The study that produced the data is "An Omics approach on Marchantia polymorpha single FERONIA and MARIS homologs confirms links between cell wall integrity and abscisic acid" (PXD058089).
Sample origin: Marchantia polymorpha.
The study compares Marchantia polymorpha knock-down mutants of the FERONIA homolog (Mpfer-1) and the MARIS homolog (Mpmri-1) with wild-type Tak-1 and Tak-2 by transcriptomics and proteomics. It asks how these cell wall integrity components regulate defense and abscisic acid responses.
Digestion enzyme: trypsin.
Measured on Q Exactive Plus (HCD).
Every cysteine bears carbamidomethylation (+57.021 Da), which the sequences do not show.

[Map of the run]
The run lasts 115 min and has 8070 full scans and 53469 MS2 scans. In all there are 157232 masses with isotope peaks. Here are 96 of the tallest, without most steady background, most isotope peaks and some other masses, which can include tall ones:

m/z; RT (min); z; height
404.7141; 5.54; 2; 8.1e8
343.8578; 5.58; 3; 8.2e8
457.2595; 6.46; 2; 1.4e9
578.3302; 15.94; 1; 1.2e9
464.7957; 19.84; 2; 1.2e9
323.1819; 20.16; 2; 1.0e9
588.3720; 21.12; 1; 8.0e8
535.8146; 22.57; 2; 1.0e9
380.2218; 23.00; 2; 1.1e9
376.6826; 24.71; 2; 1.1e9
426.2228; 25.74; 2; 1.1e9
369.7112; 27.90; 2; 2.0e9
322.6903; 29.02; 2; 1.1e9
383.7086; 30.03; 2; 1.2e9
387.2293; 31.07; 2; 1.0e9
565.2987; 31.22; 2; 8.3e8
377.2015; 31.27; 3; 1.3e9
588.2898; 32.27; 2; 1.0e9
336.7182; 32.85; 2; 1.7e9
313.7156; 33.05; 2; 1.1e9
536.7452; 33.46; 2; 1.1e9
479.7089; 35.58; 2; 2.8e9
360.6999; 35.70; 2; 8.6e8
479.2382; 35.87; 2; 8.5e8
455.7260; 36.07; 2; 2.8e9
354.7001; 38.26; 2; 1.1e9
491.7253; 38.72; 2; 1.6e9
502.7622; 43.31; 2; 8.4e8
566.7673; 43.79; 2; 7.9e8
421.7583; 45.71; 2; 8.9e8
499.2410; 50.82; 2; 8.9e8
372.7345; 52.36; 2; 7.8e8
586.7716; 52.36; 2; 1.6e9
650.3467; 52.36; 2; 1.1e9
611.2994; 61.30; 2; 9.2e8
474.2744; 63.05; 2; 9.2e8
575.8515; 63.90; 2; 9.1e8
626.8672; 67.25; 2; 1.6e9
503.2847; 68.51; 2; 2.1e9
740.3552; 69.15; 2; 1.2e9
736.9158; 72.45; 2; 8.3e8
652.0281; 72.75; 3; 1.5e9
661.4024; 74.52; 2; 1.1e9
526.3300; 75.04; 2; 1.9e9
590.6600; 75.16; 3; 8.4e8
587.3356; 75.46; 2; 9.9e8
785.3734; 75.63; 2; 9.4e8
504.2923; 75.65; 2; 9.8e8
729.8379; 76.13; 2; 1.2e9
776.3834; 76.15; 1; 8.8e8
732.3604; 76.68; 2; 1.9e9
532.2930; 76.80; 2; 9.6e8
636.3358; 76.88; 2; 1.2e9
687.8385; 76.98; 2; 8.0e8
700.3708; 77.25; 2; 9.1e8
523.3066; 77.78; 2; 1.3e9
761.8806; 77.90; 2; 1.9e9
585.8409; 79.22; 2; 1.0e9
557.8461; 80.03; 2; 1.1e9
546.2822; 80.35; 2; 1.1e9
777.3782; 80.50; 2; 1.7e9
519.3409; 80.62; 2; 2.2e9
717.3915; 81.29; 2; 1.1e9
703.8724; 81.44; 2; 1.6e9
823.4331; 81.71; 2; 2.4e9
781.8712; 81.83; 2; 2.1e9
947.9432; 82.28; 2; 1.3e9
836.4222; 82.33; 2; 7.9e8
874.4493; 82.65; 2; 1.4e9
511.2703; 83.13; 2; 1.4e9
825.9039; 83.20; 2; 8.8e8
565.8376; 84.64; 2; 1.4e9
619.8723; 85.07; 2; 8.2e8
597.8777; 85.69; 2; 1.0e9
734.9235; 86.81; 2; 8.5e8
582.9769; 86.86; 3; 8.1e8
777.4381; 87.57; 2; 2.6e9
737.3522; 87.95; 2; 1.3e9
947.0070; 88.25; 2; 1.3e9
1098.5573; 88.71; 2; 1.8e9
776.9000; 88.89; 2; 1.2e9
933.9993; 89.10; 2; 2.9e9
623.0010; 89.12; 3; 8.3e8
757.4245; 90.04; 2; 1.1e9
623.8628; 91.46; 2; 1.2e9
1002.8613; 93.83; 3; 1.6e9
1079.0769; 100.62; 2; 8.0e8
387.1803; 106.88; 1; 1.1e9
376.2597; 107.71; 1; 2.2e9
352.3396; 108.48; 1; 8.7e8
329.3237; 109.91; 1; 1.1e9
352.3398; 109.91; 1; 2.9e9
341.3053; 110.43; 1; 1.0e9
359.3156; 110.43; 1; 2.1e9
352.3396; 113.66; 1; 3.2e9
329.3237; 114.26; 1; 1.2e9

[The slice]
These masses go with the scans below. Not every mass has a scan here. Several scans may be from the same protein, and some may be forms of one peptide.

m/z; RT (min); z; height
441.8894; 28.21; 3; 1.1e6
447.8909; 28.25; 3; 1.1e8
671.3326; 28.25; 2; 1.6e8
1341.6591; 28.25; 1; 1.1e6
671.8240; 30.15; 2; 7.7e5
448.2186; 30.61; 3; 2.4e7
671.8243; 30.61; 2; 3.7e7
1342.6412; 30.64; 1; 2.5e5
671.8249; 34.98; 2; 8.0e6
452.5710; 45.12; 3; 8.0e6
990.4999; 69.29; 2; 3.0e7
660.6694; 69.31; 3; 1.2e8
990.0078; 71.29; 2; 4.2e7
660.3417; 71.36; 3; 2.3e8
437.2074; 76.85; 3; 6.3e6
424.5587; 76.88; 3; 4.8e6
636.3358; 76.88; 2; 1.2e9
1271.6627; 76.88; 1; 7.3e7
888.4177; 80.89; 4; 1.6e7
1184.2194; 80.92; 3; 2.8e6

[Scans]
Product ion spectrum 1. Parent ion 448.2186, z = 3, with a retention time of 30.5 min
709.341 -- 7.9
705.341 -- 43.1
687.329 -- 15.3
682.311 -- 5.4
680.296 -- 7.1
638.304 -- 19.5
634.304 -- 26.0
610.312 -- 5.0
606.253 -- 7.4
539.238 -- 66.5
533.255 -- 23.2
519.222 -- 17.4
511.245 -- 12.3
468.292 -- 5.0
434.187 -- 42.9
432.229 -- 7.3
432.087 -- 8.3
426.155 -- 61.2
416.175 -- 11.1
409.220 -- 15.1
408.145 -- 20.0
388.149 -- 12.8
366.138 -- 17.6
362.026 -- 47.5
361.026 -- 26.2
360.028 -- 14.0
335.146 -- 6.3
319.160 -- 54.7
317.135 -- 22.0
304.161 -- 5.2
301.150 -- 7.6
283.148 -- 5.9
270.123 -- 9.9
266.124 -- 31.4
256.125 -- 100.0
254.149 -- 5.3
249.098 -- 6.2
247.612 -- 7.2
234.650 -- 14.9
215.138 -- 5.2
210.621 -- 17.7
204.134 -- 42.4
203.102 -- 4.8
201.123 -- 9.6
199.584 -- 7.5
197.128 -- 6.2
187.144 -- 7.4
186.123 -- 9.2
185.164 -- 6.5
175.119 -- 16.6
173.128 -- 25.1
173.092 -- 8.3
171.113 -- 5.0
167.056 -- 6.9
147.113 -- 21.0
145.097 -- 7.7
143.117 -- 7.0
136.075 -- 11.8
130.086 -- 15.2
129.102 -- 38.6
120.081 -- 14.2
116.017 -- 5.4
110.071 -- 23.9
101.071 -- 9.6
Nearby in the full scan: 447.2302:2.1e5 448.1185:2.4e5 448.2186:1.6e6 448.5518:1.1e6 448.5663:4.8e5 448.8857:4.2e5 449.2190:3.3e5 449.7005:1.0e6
Peak labels:
- Imm-Q, 101.071
- Imm-H, 110.071
- y1-H2O, 129.102
- y1-NH3, 130.086
- int. VA-CO, 143.117
- int. AT-CO, 145.097
- y1, 147.113
- int. VA, 171.113
- int. AT, 173.092
- int. TV-CO, 173.128
- y2-H2O, 186.123
- int. TV, 201.123
- y2, 204.134
- b2-NH3, 249.098
- b2, 266.124
- b4(2+), 270.123
- y3-H2O, 301.150
- y3, 319.160
- b3-H2O, 408.145
- y4-H2O, 416.175
- b3, 426.155
- y4, 434.187
- a4, 511.245
- y5, 533.255
- b4, 539.238
- a5, 610.312
- y6, 634.304
- b5, 638.304
- y7-H2O, 687.329
- y7, 705.341
- b6, 709.341
Best candidate: HQCIVATVDN(deam)GK, high, 99%
Source protein: 23 kDa subunit of oxygen evolving system of photosystem II (AXG93_509s1060, A0A176W9F6)

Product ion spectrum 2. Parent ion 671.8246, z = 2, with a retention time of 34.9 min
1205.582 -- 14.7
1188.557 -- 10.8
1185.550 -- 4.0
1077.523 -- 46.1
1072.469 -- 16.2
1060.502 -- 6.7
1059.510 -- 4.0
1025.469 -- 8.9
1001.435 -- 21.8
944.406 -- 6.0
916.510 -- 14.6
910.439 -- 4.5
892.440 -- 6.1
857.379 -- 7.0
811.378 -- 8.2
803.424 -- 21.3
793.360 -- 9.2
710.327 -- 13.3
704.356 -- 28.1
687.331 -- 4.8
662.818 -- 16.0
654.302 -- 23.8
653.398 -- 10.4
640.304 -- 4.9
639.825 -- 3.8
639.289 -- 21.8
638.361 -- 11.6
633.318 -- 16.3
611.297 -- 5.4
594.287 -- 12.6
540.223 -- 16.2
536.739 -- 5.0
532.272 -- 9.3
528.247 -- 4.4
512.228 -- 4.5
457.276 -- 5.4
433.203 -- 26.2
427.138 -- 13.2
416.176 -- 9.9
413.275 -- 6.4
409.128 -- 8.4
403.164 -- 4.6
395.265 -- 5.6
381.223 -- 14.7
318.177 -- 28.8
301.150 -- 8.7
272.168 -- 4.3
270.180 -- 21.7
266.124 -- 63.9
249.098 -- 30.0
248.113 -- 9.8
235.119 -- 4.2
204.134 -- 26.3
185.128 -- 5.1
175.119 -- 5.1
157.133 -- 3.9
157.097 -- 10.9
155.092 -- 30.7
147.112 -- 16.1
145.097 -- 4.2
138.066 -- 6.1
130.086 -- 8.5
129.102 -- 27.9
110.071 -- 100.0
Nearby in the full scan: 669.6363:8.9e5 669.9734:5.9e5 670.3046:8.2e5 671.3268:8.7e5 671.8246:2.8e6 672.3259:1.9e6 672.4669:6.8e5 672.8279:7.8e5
Peak labels: -
Best candidate: unassigned

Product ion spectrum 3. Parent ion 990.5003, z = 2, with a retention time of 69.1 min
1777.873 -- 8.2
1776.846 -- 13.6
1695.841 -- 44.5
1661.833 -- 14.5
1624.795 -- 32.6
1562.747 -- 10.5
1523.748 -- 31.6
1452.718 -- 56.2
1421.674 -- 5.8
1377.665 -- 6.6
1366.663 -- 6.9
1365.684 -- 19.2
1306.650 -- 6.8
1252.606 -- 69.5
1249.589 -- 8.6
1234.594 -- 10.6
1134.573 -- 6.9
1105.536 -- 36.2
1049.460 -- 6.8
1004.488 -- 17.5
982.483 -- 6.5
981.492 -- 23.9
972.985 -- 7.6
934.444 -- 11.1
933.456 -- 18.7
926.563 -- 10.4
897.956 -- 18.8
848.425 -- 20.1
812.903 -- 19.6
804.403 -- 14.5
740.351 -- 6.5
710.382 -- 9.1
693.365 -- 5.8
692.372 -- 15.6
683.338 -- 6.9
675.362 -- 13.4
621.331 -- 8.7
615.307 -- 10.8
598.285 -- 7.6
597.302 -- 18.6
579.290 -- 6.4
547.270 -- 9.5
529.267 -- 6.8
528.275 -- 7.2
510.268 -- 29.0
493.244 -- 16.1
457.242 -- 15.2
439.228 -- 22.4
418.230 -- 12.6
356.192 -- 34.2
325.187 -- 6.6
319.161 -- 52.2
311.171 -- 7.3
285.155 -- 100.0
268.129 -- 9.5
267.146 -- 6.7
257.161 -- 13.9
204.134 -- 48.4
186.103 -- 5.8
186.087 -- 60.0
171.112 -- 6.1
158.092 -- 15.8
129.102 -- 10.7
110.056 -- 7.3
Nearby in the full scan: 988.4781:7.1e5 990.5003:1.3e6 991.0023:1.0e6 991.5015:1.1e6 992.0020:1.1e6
Peak labels:
- y1-H2O, 129.102
- a2, 158.092
- int. AV, 171.112
- b2, 186.087
- y2, 204.134
- a3, 257.161
- b3-H2O, 267.146
- b3-NH3, 268.129
- b3, 285.155
- y3, 319.161
- b4, 356.192
- y4, 418.230
- b5-H2O, 439.228
- b5, 457.242
- b6-H2O, 510.268
- b6, 528.275
- y5-H2O, 529.267
- y5, 547.270
- b7-H2O, 597.302
- b7-NH3, 598.285
- b7, 615.307
- y6, 675.362
- y12(2+), 683.338
- b8-H2O, 710.382
- y7, 804.403
- y15(2+), 812.903
- y16(2+), 848.425
- y17(2+), 897.956
- y8, 933.456
- precursor-H2O(2+), 981.492
- y9, 1004.488
- y10, 1105.536
- y11-H2O, 1234.594
- y11, 1252.606
- y12, 1365.684
- y13, 1452.718
- y14, 1523.748
- b15, 1562.747
- y15, 1624.795
- b16, 1661.833
- y16, 1695.841
- b17, 1776.846
- y17-NH3, 1777.873
Best candidate: NAVATASIFTAEEKEVN(deam)GK, high, 99%
Source protein: 23 kDa subunit of oxygen evolving system of photosystem II (AXG93_509s1060, A0A176W9F6)

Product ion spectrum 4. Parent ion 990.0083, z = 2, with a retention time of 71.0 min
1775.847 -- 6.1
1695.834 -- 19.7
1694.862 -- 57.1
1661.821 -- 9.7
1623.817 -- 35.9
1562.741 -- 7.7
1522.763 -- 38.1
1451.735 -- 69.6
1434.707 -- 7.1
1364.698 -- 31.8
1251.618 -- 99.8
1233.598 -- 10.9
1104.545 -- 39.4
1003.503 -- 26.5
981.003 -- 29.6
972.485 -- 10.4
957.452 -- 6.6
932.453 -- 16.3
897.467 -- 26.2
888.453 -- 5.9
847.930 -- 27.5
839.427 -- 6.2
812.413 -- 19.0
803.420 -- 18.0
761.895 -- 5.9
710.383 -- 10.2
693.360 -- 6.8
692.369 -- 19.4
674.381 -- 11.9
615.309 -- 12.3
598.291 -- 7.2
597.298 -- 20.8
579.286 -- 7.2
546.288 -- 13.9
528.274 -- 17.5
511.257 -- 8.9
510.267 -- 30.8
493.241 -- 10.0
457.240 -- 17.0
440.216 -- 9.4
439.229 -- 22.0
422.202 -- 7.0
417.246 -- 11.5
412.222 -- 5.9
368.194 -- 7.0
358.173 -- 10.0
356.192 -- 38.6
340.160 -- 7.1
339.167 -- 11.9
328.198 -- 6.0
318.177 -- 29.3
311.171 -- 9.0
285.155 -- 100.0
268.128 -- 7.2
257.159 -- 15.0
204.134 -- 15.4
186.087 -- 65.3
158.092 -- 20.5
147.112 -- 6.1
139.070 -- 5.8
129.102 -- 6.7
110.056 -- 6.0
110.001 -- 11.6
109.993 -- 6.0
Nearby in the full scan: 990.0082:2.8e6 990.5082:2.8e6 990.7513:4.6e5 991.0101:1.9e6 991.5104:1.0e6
Relative to scan 3, the neutral mass is about 0.98 Da lighter. The peaks in common include that scan's b2, b3, b4, b5, b6, b7, b16 and y2. Shifted by that mass: scan 3's y3 to 318.177, y4 to 417.246, y5 to 546.288, y6 to 674.381, y7 to 803.420.
Peak labels:
- y1-H2O, 129.102
- y1, 147.112
- a2, 158.092
- b2, 186.087
- y2, 204.134
- a3, 257.159
- b3-NH3, 268.128
- b3, 285.155
- y3, 318.177
- a4, 328.198
- b4-NH3, 339.167
- b4, 356.192
- y4, 417.246
- b5-H2O, 439.229
- b5-NH3, 440.216
- b5, 457.240
- b6-H2O, 510.267
- b6-NH3, 511.257
- b6, 528.274
- y5, 546.288
- b7-H2O, 597.298
- b7-NH3, 598.291
- b7, 615.309
- y6, 674.381
- b8-H2O, 710.383
- y14(2+), 761.895
- y7, 803.420
- y15(2+), 812.413
- y16-NH3(2+), 839.427
- y16(2+), 847.930
- b17(2+), 888.453
- y17(2+), 897.467
- y8, 932.453
- precursor-H2O(2+), 981.003
- y9, 1003.503
- y10, 1104.545
- y11-H2O, 1233.598
- y11, 1251.618
- y12, 1364.698
- y13-NH3, 1434.707
- y13, 1451.735
- y14, 1522.763
- y15, 1623.817
- b16, 1661.821
- y16, 1694.862
Best candidate: NAVATASIFTAEEKEVNGK, high, 99%
Source protein: 23 kDa subunit of oxygen evolving system of photosystem II (AXG93_509s1060, A0A176W9F6)

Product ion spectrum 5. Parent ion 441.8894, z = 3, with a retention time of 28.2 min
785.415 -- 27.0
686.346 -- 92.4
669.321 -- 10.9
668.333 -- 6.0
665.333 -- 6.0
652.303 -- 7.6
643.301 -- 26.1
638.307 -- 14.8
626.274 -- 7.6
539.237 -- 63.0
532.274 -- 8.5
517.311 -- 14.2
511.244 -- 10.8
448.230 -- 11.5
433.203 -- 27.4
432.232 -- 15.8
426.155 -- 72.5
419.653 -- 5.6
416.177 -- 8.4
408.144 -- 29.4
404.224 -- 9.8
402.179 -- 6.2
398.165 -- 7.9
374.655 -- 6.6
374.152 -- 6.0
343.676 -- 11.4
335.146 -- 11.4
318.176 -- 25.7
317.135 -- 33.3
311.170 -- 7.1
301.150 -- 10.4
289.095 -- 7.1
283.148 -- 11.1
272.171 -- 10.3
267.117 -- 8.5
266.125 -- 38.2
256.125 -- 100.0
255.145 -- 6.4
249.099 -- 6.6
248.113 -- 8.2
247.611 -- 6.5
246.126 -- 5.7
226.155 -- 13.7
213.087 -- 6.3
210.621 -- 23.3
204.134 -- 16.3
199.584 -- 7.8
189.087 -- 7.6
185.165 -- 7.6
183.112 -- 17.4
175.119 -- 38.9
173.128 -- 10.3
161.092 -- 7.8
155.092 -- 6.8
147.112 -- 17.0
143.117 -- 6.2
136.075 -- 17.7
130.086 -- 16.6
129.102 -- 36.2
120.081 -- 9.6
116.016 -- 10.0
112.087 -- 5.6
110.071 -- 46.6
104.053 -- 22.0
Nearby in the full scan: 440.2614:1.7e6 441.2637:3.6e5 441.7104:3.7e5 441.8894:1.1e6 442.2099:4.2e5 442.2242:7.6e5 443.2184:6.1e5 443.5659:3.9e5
Against scan 1, the neutral mass is about 18.99 Da lighter. Shared peaks include that scan's b2, b3, b4, b5, y1 and y2. Moved by the same mass: scan 1's y7 to 686.346.
Peak labels:
- Imm-H, 110.071
- y1-H2O, 129.102
- y1-NH3, 130.086
- y1, 147.112
- int. T(-h2o)V, 183.112
- y2, 204.134
- b2-H2O, 248.113
- b2-NH3, 249.099
- b2, 266.125
- int. QC, 289.095
- y3-NH3, 301.150
- y3, 318.176
- y7(2+), 343.676
- int. QCI, 402.179
- b3-H2O, 408.144
- y4-NH3, 416.177
- b3, 426.155
- y4, 433.203
- a4, 511.244
- y5, 532.274
- b4, 539.237
- b5, 638.307
- y7-H2O, 668.333
- y7-NH3, 669.321
- y7, 686.346
- y8, 785.415
Best candidate: HQCIVAT(-h2o)VDNGK, fairly high, 90%
Source protein: 23 kDa subunit of oxygen evolving system of photosystem II (AXG93_509s1060, A0A176W9F6)

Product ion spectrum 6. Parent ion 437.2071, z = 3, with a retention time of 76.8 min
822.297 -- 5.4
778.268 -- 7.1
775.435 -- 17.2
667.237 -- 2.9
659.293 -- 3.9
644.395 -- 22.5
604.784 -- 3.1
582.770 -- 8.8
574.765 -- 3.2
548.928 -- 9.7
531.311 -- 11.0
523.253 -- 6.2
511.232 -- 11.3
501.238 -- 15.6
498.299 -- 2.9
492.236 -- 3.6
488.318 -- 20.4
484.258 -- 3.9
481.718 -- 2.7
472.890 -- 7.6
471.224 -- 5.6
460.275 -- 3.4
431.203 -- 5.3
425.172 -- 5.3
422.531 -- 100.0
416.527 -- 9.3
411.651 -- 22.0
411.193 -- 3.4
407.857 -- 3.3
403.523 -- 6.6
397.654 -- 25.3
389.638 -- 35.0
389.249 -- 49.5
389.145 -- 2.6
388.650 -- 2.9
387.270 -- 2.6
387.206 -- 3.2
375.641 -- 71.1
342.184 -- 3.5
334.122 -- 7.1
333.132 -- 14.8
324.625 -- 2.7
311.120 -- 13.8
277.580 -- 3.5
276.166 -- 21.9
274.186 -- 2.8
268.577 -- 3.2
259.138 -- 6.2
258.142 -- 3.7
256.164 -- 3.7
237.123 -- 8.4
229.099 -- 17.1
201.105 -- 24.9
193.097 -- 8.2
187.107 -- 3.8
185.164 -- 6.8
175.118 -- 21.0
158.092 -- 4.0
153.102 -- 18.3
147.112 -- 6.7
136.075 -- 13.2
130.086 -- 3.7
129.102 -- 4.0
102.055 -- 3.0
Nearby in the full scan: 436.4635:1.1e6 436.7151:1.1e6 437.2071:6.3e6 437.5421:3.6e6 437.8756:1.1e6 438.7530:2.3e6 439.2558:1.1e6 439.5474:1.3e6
Peak labels:
- Imm-Y, 136.075
- y1-NH3, 158.092
- y1, 175.118
- a2, 237.123
- y2-NH3, 259.138
- y2, 276.166
- y3, 389.249
- y9(3+), 403.523
- precursor-H2O(3+), 431.203
- y4, 488.318
- y8(2+), 523.253
- y9(2+), 604.784
- b6, 822.297
Best candidate: TYYNLEVLTR with a calcium ion in place of two protons (+37.947 Da) (unlocalised), fairly high, 90%
Source protein: 23 kDa subunit of oxygen evolving system of photosystem II (AXG93_509s1060, A0A176W9F6)

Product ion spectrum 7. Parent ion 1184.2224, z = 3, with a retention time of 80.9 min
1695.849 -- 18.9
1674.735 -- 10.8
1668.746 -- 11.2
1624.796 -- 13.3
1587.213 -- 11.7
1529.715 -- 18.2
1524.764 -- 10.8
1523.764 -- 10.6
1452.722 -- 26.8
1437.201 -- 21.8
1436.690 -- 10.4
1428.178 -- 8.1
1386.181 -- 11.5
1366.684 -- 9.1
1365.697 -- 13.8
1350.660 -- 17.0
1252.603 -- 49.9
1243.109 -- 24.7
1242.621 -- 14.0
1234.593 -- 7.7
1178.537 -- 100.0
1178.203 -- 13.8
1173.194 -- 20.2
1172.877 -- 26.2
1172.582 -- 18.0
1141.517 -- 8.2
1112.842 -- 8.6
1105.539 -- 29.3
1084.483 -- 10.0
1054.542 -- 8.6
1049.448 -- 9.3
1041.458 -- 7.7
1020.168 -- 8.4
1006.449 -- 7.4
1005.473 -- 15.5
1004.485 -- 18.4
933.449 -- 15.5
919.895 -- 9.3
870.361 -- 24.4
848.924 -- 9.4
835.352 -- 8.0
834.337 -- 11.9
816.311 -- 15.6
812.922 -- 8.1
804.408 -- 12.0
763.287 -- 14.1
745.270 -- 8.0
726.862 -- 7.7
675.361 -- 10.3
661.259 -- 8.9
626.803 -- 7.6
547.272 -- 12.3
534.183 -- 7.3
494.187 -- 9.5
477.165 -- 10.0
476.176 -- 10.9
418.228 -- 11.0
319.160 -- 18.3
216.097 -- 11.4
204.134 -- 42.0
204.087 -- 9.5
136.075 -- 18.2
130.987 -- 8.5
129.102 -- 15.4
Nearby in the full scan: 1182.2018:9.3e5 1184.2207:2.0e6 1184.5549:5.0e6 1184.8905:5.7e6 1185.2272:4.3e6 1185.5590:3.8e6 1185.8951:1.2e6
Relative to scan 3, the neutral mass is about 1570.66 Da heavier. Recurring here: that scan's y9, y10, y11, y12, y13, y14, y15 and y16.
Peak labels:
- y1-H2O, 129.102
- Imm-Y, 136.075
- y2, 204.134
- b2, 216.097
- y3, 319.160
- y4, 418.228
- b4-H2O, 476.176
- b4-NH3, 477.165
- b4, 494.187
- b5-NH3, 534.183
- y5, 547.272
- y11(2+), 626.803
- b6-H2O, 661.259
- y6, 675.361
- y13(2+), 726.862
- b7-NH3, 763.287
- y7, 804.408
- b8-NH3, 834.337
- b17-NH3(2+), 870.361
- b18-NH3(2+), 919.895
- y8, 933.449
- y9, 1004.485
- b21-NH3(2+), 1041.458
- y20(2+), 1054.542
- b22-H2O(2+), 1084.483
- y10, 1105.539
- b23-NH3(2+), 1141.517
- precursor-H2O(3+), 1178.203
- precursor-NH3(3+), 1178.537
- y11-H2O, 1234.593
- y24(2+), 1242.621
- y11, 1252.603
- y26(2+), 1350.660
- y12, 1365.697
- y27(2+), 1386.181
- y28-NH3(2+), 1428.178
- y28(2+), 1436.690
- y28(2+) isotope, 1437.201
- y13, 1452.722
- y14, 1523.764
- y14 isotope, 1524.764
- y15, 1624.796
- y16, 1695.849
Best candidate: QSYDGQTASEGGFDKNAVATASIFTAEEKEVN(deam)GK, high, 99%
Source protein: 23 kDa subunit of oxygen evolving system of photosystem II (AXG93_509s1060, A0A176W9F6)

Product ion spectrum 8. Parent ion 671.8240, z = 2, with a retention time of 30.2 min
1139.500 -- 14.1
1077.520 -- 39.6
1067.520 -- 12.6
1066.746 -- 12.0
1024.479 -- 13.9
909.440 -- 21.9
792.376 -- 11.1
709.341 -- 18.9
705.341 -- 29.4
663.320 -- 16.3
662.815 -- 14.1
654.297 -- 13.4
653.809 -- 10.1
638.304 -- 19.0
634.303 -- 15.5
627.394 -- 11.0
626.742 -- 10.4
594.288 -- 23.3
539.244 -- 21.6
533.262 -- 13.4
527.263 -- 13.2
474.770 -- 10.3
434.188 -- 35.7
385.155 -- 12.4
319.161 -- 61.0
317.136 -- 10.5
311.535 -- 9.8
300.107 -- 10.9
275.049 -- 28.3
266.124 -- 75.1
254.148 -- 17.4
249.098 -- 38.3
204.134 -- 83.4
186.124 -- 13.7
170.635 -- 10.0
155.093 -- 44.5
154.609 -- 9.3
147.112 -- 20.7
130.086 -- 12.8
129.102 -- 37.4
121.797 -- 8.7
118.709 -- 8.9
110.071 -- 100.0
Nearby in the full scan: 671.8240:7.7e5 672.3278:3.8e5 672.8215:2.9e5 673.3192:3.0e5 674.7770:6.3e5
The same neutral mass as scan 1, in a different charge state and at about the same time. Shared peaks include that scan's b6, y1, y2, y3, y4, y5, y6 and y7.
Peak labels:
- Imm-H, 110.071
- y1-H2O, 129.102
- y1-NH3, 130.086
- y1, 147.112
- y2-H2O, 186.124
- y2, 204.134
- b2-NH3, 249.098
- b2, 266.124
- y3, 319.161
- y4, 434.188
- y5, 533.262
- b4, 539.244
- y11-H2O(2+), 594.288
- y6, 634.303
- b5, 638.304
- precursor-H2O(2+), 662.815
- precursor-NH3(2+), 663.320
- y7, 705.341
- b6, 709.341
- b7-H2O, 792.376
- b9, 1024.479
- y10, 1077.520
- b10, 1139.500
Best candidate: HQCIVATVDN(deam)GK, high, 99%
Source protein: 23 kDa subunit of oxygen evolving system of photosystem II (AXG93_509s1060, A0A176W9F6)

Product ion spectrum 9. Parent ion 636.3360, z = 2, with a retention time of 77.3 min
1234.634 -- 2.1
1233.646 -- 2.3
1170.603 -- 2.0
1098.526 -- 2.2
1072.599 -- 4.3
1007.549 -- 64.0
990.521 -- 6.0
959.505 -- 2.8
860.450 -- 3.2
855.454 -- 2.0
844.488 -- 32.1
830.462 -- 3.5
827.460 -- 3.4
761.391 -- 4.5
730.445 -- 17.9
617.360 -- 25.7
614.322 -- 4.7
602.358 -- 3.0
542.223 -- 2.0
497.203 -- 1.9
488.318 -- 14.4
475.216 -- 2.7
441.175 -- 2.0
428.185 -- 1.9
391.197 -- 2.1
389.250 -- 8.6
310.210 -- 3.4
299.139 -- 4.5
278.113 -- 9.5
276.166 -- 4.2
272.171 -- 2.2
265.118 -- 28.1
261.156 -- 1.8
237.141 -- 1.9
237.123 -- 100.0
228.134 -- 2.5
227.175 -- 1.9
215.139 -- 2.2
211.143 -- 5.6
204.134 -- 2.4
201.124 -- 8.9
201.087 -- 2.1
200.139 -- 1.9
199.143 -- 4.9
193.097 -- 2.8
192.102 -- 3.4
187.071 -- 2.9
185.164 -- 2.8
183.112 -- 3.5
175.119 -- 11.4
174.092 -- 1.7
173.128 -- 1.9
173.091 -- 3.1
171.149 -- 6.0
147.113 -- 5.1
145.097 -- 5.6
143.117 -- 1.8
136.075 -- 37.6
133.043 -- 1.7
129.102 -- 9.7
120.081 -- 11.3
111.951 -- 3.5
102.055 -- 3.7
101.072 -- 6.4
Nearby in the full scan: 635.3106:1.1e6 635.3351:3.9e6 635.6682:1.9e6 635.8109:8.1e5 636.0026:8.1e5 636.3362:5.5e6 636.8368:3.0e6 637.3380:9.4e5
Relative to scan 6, the neutral mass is about 37.94 Da lighter. Recurring here: scan 6's y1, y2, y3 and y4.
Peak labels:
- Imm-E, 102.055
- Imm-Y, 136.075
- y1, 175.119
- int. NL-CO, 200.139
- int. LT, 215.139
- int. NL, 228.134
- a2, 237.123
- b2, 265.118
- y2, 276.166
- int. YN, 278.113
- y3, 389.250
- int. YNL, 391.197
- b3, 428.185
- int. YYN, 441.175
- y4, 488.318
- b4, 542.223
- y5, 617.360
- y6, 730.445
- y7-NH3, 827.460
- y7, 844.488
- y8-NH3, 990.521
- y8, 1007.549
- y9, 1170.603
Best candidate: TYYNLEVLTR, high, 99%
Source protein: 23 kDa subunit of oxygen evolving system of photosystem II (AXG93_509s1060, A0A176W9F6)

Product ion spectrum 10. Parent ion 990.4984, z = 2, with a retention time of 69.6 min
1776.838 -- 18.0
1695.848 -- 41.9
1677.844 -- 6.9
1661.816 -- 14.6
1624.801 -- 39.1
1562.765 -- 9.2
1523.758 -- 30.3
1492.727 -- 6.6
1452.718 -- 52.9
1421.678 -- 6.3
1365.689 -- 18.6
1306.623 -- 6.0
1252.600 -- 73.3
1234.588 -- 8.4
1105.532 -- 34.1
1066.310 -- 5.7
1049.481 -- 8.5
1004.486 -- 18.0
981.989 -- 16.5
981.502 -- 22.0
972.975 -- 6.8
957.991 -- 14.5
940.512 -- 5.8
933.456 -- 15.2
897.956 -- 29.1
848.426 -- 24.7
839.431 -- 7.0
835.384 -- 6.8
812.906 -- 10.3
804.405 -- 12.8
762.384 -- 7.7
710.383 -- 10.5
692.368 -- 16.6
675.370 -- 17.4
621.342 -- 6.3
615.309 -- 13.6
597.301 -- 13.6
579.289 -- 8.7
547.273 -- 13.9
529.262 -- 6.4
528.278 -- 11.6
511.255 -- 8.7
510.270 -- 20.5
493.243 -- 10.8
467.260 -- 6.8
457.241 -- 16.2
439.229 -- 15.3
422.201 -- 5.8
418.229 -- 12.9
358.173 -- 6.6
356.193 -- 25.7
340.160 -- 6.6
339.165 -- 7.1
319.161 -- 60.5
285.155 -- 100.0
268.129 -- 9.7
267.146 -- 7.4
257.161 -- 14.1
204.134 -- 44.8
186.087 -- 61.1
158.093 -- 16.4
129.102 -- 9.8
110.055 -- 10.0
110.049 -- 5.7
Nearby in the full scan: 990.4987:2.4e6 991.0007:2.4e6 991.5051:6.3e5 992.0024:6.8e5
The same precursor as scan 3. Shared peaks include that scan's y12, y13, y14, y15, y15(2+), y16, y16(2+) and y17(2+).
Peak labels:
- y1-H2O, 129.102
- a2, 158.093
- b2, 186.087
- y2, 204.134
- a3, 257.161
- b3-H2O, 267.146
- b3-NH3, 268.129
- b3, 285.155
- y3, 319.161
- b4-NH3, 339.165
- b4, 356.193
- y4, 418.229
- b5-H2O, 439.229
- b5, 457.241
- b6-H2O, 510.270
- b6-NH3, 511.255
- b6, 528.278
- y5-H2O, 529.262
- y5, 547.273
- b7-H2O, 597.301
- b7, 615.309
- y6, 675.370
- b8-H2O, 710.383
- y14(2+), 762.384
- y7, 804.405
- y15(2+), 812.906
- y16(2+), 848.426
- y17(2+), 897.956
- y8, 933.456
- precursor-H2O(2+), 981.502
- precursor-NH3(2+), 981.989
- y9, 1004.486
- y10, 1105.532
- y11-H2O, 1234.588
- y11, 1252.600
- y12, 1365.689
- y13, 1452.718
- y14, 1523.758
- b15, 1562.765
- y15, 1624.801
- b16, 1661.816
- y16-H2O, 1677.844
- y16, 1695.848
Best candidate: NAVATASIFTAEEKEVN(deam)GK, high, 99%
Source protein: 23 kDa subunit of oxygen evolving system of photosystem II (AXG93_509s1060, A0A176W9F6)

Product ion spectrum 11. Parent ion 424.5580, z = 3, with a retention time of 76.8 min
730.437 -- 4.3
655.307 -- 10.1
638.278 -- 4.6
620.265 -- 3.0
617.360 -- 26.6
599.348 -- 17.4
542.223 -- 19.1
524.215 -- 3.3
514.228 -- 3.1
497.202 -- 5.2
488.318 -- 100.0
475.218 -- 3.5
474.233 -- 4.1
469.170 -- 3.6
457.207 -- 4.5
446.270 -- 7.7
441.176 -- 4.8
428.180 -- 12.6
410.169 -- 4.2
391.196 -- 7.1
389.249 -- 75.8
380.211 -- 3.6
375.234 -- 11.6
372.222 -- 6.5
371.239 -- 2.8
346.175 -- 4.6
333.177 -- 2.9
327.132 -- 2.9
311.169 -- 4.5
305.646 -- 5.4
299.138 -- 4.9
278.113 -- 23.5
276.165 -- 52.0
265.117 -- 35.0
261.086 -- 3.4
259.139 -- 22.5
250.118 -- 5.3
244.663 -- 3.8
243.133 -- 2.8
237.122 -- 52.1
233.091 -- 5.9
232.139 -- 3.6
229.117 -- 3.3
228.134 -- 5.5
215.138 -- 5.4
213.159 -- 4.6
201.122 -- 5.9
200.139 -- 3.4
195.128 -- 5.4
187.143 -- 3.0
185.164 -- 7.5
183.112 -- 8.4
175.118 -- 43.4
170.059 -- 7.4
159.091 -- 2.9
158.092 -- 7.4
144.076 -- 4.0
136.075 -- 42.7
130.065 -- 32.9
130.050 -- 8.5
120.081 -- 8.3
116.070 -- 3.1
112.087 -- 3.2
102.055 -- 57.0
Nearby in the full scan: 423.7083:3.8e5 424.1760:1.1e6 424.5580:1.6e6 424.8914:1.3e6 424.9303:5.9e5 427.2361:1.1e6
The same neutral mass as scan 9, in a different charge state and at about the same time. Shared peaks include that scan's b3, b4, y1, y2, y3, y4, y5 and y6.
Peak labels:
- Imm-E, 102.055
- Imm-R-NH3, 112.087
- Imm-Y, 136.075
- y1-NH3, 158.092
- y1, 175.118
- int. VL-CO, 185.164
- int. LT-CO, 187.143
- y3(2+), 195.128
- int. NL-CO, 200.139
- int. EV-CO, 201.122
- int. VL, 213.159
- int. LT, 215.138
- int. NL, 228.134
- int. EV, 229.117
- a2, 237.122
- int. LE, 243.133
- y4(2+), 244.663
- int. YN-CO, 250.118
- y2-NH3, 259.139
- b2, 265.117
- y2, 276.165
- int. YN, 278.113
- int. YY-CO, 299.138
- int. YY, 327.132
- y3-H2O, 371.239
- y3-NH3, 372.222
- y3, 389.249
- int. YNL, 391.196
- b3-H2O, 410.169
- b3, 428.180
- int. YYN, 441.176
- y4, 488.318
- a4, 514.228
- b4-H2O, 524.215
- b4, 542.223
- y5-H2O, 599.348
- y5, 617.360
- b5-NH3, 638.278
- b5, 655.307
- y6, 730.437
Best candidate: TYYNLEVLTR, high, 99%
Source protein: 23 kDa subunit of oxygen evolving system of photosystem II (AXG93_509s1060, A0A176W9F6)

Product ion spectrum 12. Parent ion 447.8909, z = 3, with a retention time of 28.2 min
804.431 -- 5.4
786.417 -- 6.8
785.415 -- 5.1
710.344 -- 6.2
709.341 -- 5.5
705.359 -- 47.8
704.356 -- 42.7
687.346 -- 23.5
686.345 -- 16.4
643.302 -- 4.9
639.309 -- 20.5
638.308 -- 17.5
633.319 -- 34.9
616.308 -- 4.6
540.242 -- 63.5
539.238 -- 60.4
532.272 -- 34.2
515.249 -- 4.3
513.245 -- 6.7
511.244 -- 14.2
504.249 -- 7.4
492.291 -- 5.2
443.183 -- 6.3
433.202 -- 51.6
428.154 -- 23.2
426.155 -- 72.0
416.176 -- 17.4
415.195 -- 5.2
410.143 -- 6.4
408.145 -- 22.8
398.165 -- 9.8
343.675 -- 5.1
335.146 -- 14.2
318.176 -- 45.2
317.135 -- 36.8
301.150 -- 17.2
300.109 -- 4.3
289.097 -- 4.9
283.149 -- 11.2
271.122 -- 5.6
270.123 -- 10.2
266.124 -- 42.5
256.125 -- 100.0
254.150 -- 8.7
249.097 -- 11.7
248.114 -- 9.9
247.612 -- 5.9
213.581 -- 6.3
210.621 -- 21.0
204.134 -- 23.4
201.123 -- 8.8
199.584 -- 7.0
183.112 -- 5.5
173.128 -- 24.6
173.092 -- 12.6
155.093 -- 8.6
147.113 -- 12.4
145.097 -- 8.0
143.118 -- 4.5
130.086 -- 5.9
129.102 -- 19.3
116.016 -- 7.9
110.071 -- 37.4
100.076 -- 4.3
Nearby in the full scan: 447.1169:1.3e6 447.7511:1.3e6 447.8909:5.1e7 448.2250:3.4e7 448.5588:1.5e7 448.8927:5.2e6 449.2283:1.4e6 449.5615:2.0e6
Relative to scan 8, the neutral mass is about 0.98 Da lighter. The peaks in common include scan 8's b2, b4, b5, b6, y1 and y2. Moved by the same mass: that scan's y3 to 318.176, y4 to 433.202, y5 to 532.272, y6 to 633.319, y7 to 704.356.
Peak labels:
- Imm-H, 110.071
- y1-H2O, 129.102
- y1-NH3, 130.086
- int. AT-CO, 145.097
- y1, 147.113
- int. AT, 173.092
- int. TV-CO, 173.128
- int. TV-H2O, 183.112
- int. TV, 201.123
- y2, 204.134
- b3(2+), 213.581
- b2-H2O, 248.114
- b2-NH3, 249.097
- b2, 266.124
- b4(2+), 270.123
- int. QC, 289.097
- y3-NH3, 301.150
- y3, 318.176
- y7-H2O(2+), 343.675
- b3-H2O, 408.145
- y4-H2O, 415.195
- y4-NH3, 416.176
- b3, 426.155
- y4, 433.202
- a4, 511.244
- y5-NH3, 515.249
- y5, 532.272
- b4, 539.238
- y6, 633.319
- b5, 638.308
- y7-H2O, 686.345
- y7, 704.356
- b6, 709.341
- y8-H2O, 785.415
Best candidate: HQCIVATVDNGK, high, 99%
Source protein: 23 kDa subunit of oxygen evolving system of photosystem II (AXG93_509s1060, A0A176W9F6)

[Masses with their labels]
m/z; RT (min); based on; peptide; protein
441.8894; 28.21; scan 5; HQCIVAT(-h2o)VDNGK; 23 kDa subunit of oxygen evolving system of photosystem II (A0A176W9F6)
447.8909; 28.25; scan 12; HQCIVATVDNGK; 23 kDa subunit of oxygen evolving system of photosystem II (A0A176W9F6)
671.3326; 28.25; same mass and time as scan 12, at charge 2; HQCIVATVDNGK; 23 kDa subunit of oxygen evolving system of photosystem II (A0A176W9F6)
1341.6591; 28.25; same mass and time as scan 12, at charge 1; HQCIVATVDNGK; 23 kDa subunit of oxygen evolving system of photosystem II (A0A176W9F6)
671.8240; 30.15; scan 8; HQCIVATVDN(deam)GK; 23 kDa subunit of oxygen evolving system of photosystem II (A0A176W9F6)
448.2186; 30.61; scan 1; HQCIVATVDN(deam)GK; 23 kDa subunit of oxygen evolving system of photosystem II (A0A176W9F6)
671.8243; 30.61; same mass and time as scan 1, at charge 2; HQCIVATVDN(deam)GK; 23 kDa subunit of oxygen evolving system of photosystem II (A0A176W9F6)
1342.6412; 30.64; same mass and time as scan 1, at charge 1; HQCIVATVDN(deam)GK; 23 kDa subunit of oxygen evolving system of photosystem II (A0A176W9F6)
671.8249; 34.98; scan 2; unassigned; -
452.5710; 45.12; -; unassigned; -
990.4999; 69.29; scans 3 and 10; NAVATASIFTAEEKEVN(deam)GK; 23 kDa subunit of oxygen evolving system of photosystem II (A0A176W9F6)
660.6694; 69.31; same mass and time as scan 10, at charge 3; NAVATASIFTAEEKEVN(deam)GK; 23 kDa subunit of oxygen evolving system of photosystem II (A0A176W9F6)
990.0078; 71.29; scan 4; NAVATASIFTAEEKEVNGK; 23 kDa subunit of oxygen evolving system of photosystem II (A0A176W9F6)
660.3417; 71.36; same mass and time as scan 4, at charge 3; NAVATASIFTAEEKEVNGK; 23 kDa subunit of oxygen evolving system of photosystem II (A0A176W9F6)
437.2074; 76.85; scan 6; TYYNLEVLTR and a calcium ion in place of two protons (+37.947 Da), position not fixed by the fragments; 23 kDa subunit of oxygen evolving system of photosystem II (A0A176W9F6)
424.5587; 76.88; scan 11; TYYNLEVLTR; 23 kDa subunit of oxygen evolving system of photosystem II (A0A176W9F6)
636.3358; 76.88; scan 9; TYYNLEVLTR; 23 kDa subunit of oxygen evolving system of photosystem II (A0A176W9F6)
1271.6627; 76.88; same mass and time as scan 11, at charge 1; TYYNLEVLTR; 23 kDa subunit of oxygen evolving system of photosystem II (A0A176W9F6)
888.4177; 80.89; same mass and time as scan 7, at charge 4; QSYDGQTASEGGFDKNAVATASIFTAEEKEVN(deam)GK; 23 kDa subunit of oxygen evolving system of photosystem II (A0A176W9F6)
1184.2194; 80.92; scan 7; QSYDGQTASEGGFDKNAVATASIFTAEEKEVN(deam)GK; 23 kDa subunit of oxygen evolving system of photosystem II (A0A176W9F6)

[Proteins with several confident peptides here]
- Scans 1, 3, 4, 5, 6, 7, 8, 9, 10, 11 and 12: 4 peptides of 23 kDa subunit of oxygen evolving system of photosystem II (AXG93_509s1060, A0A176W9F6). These scans cover residues 312-355 and 365-376 of its 407 residues.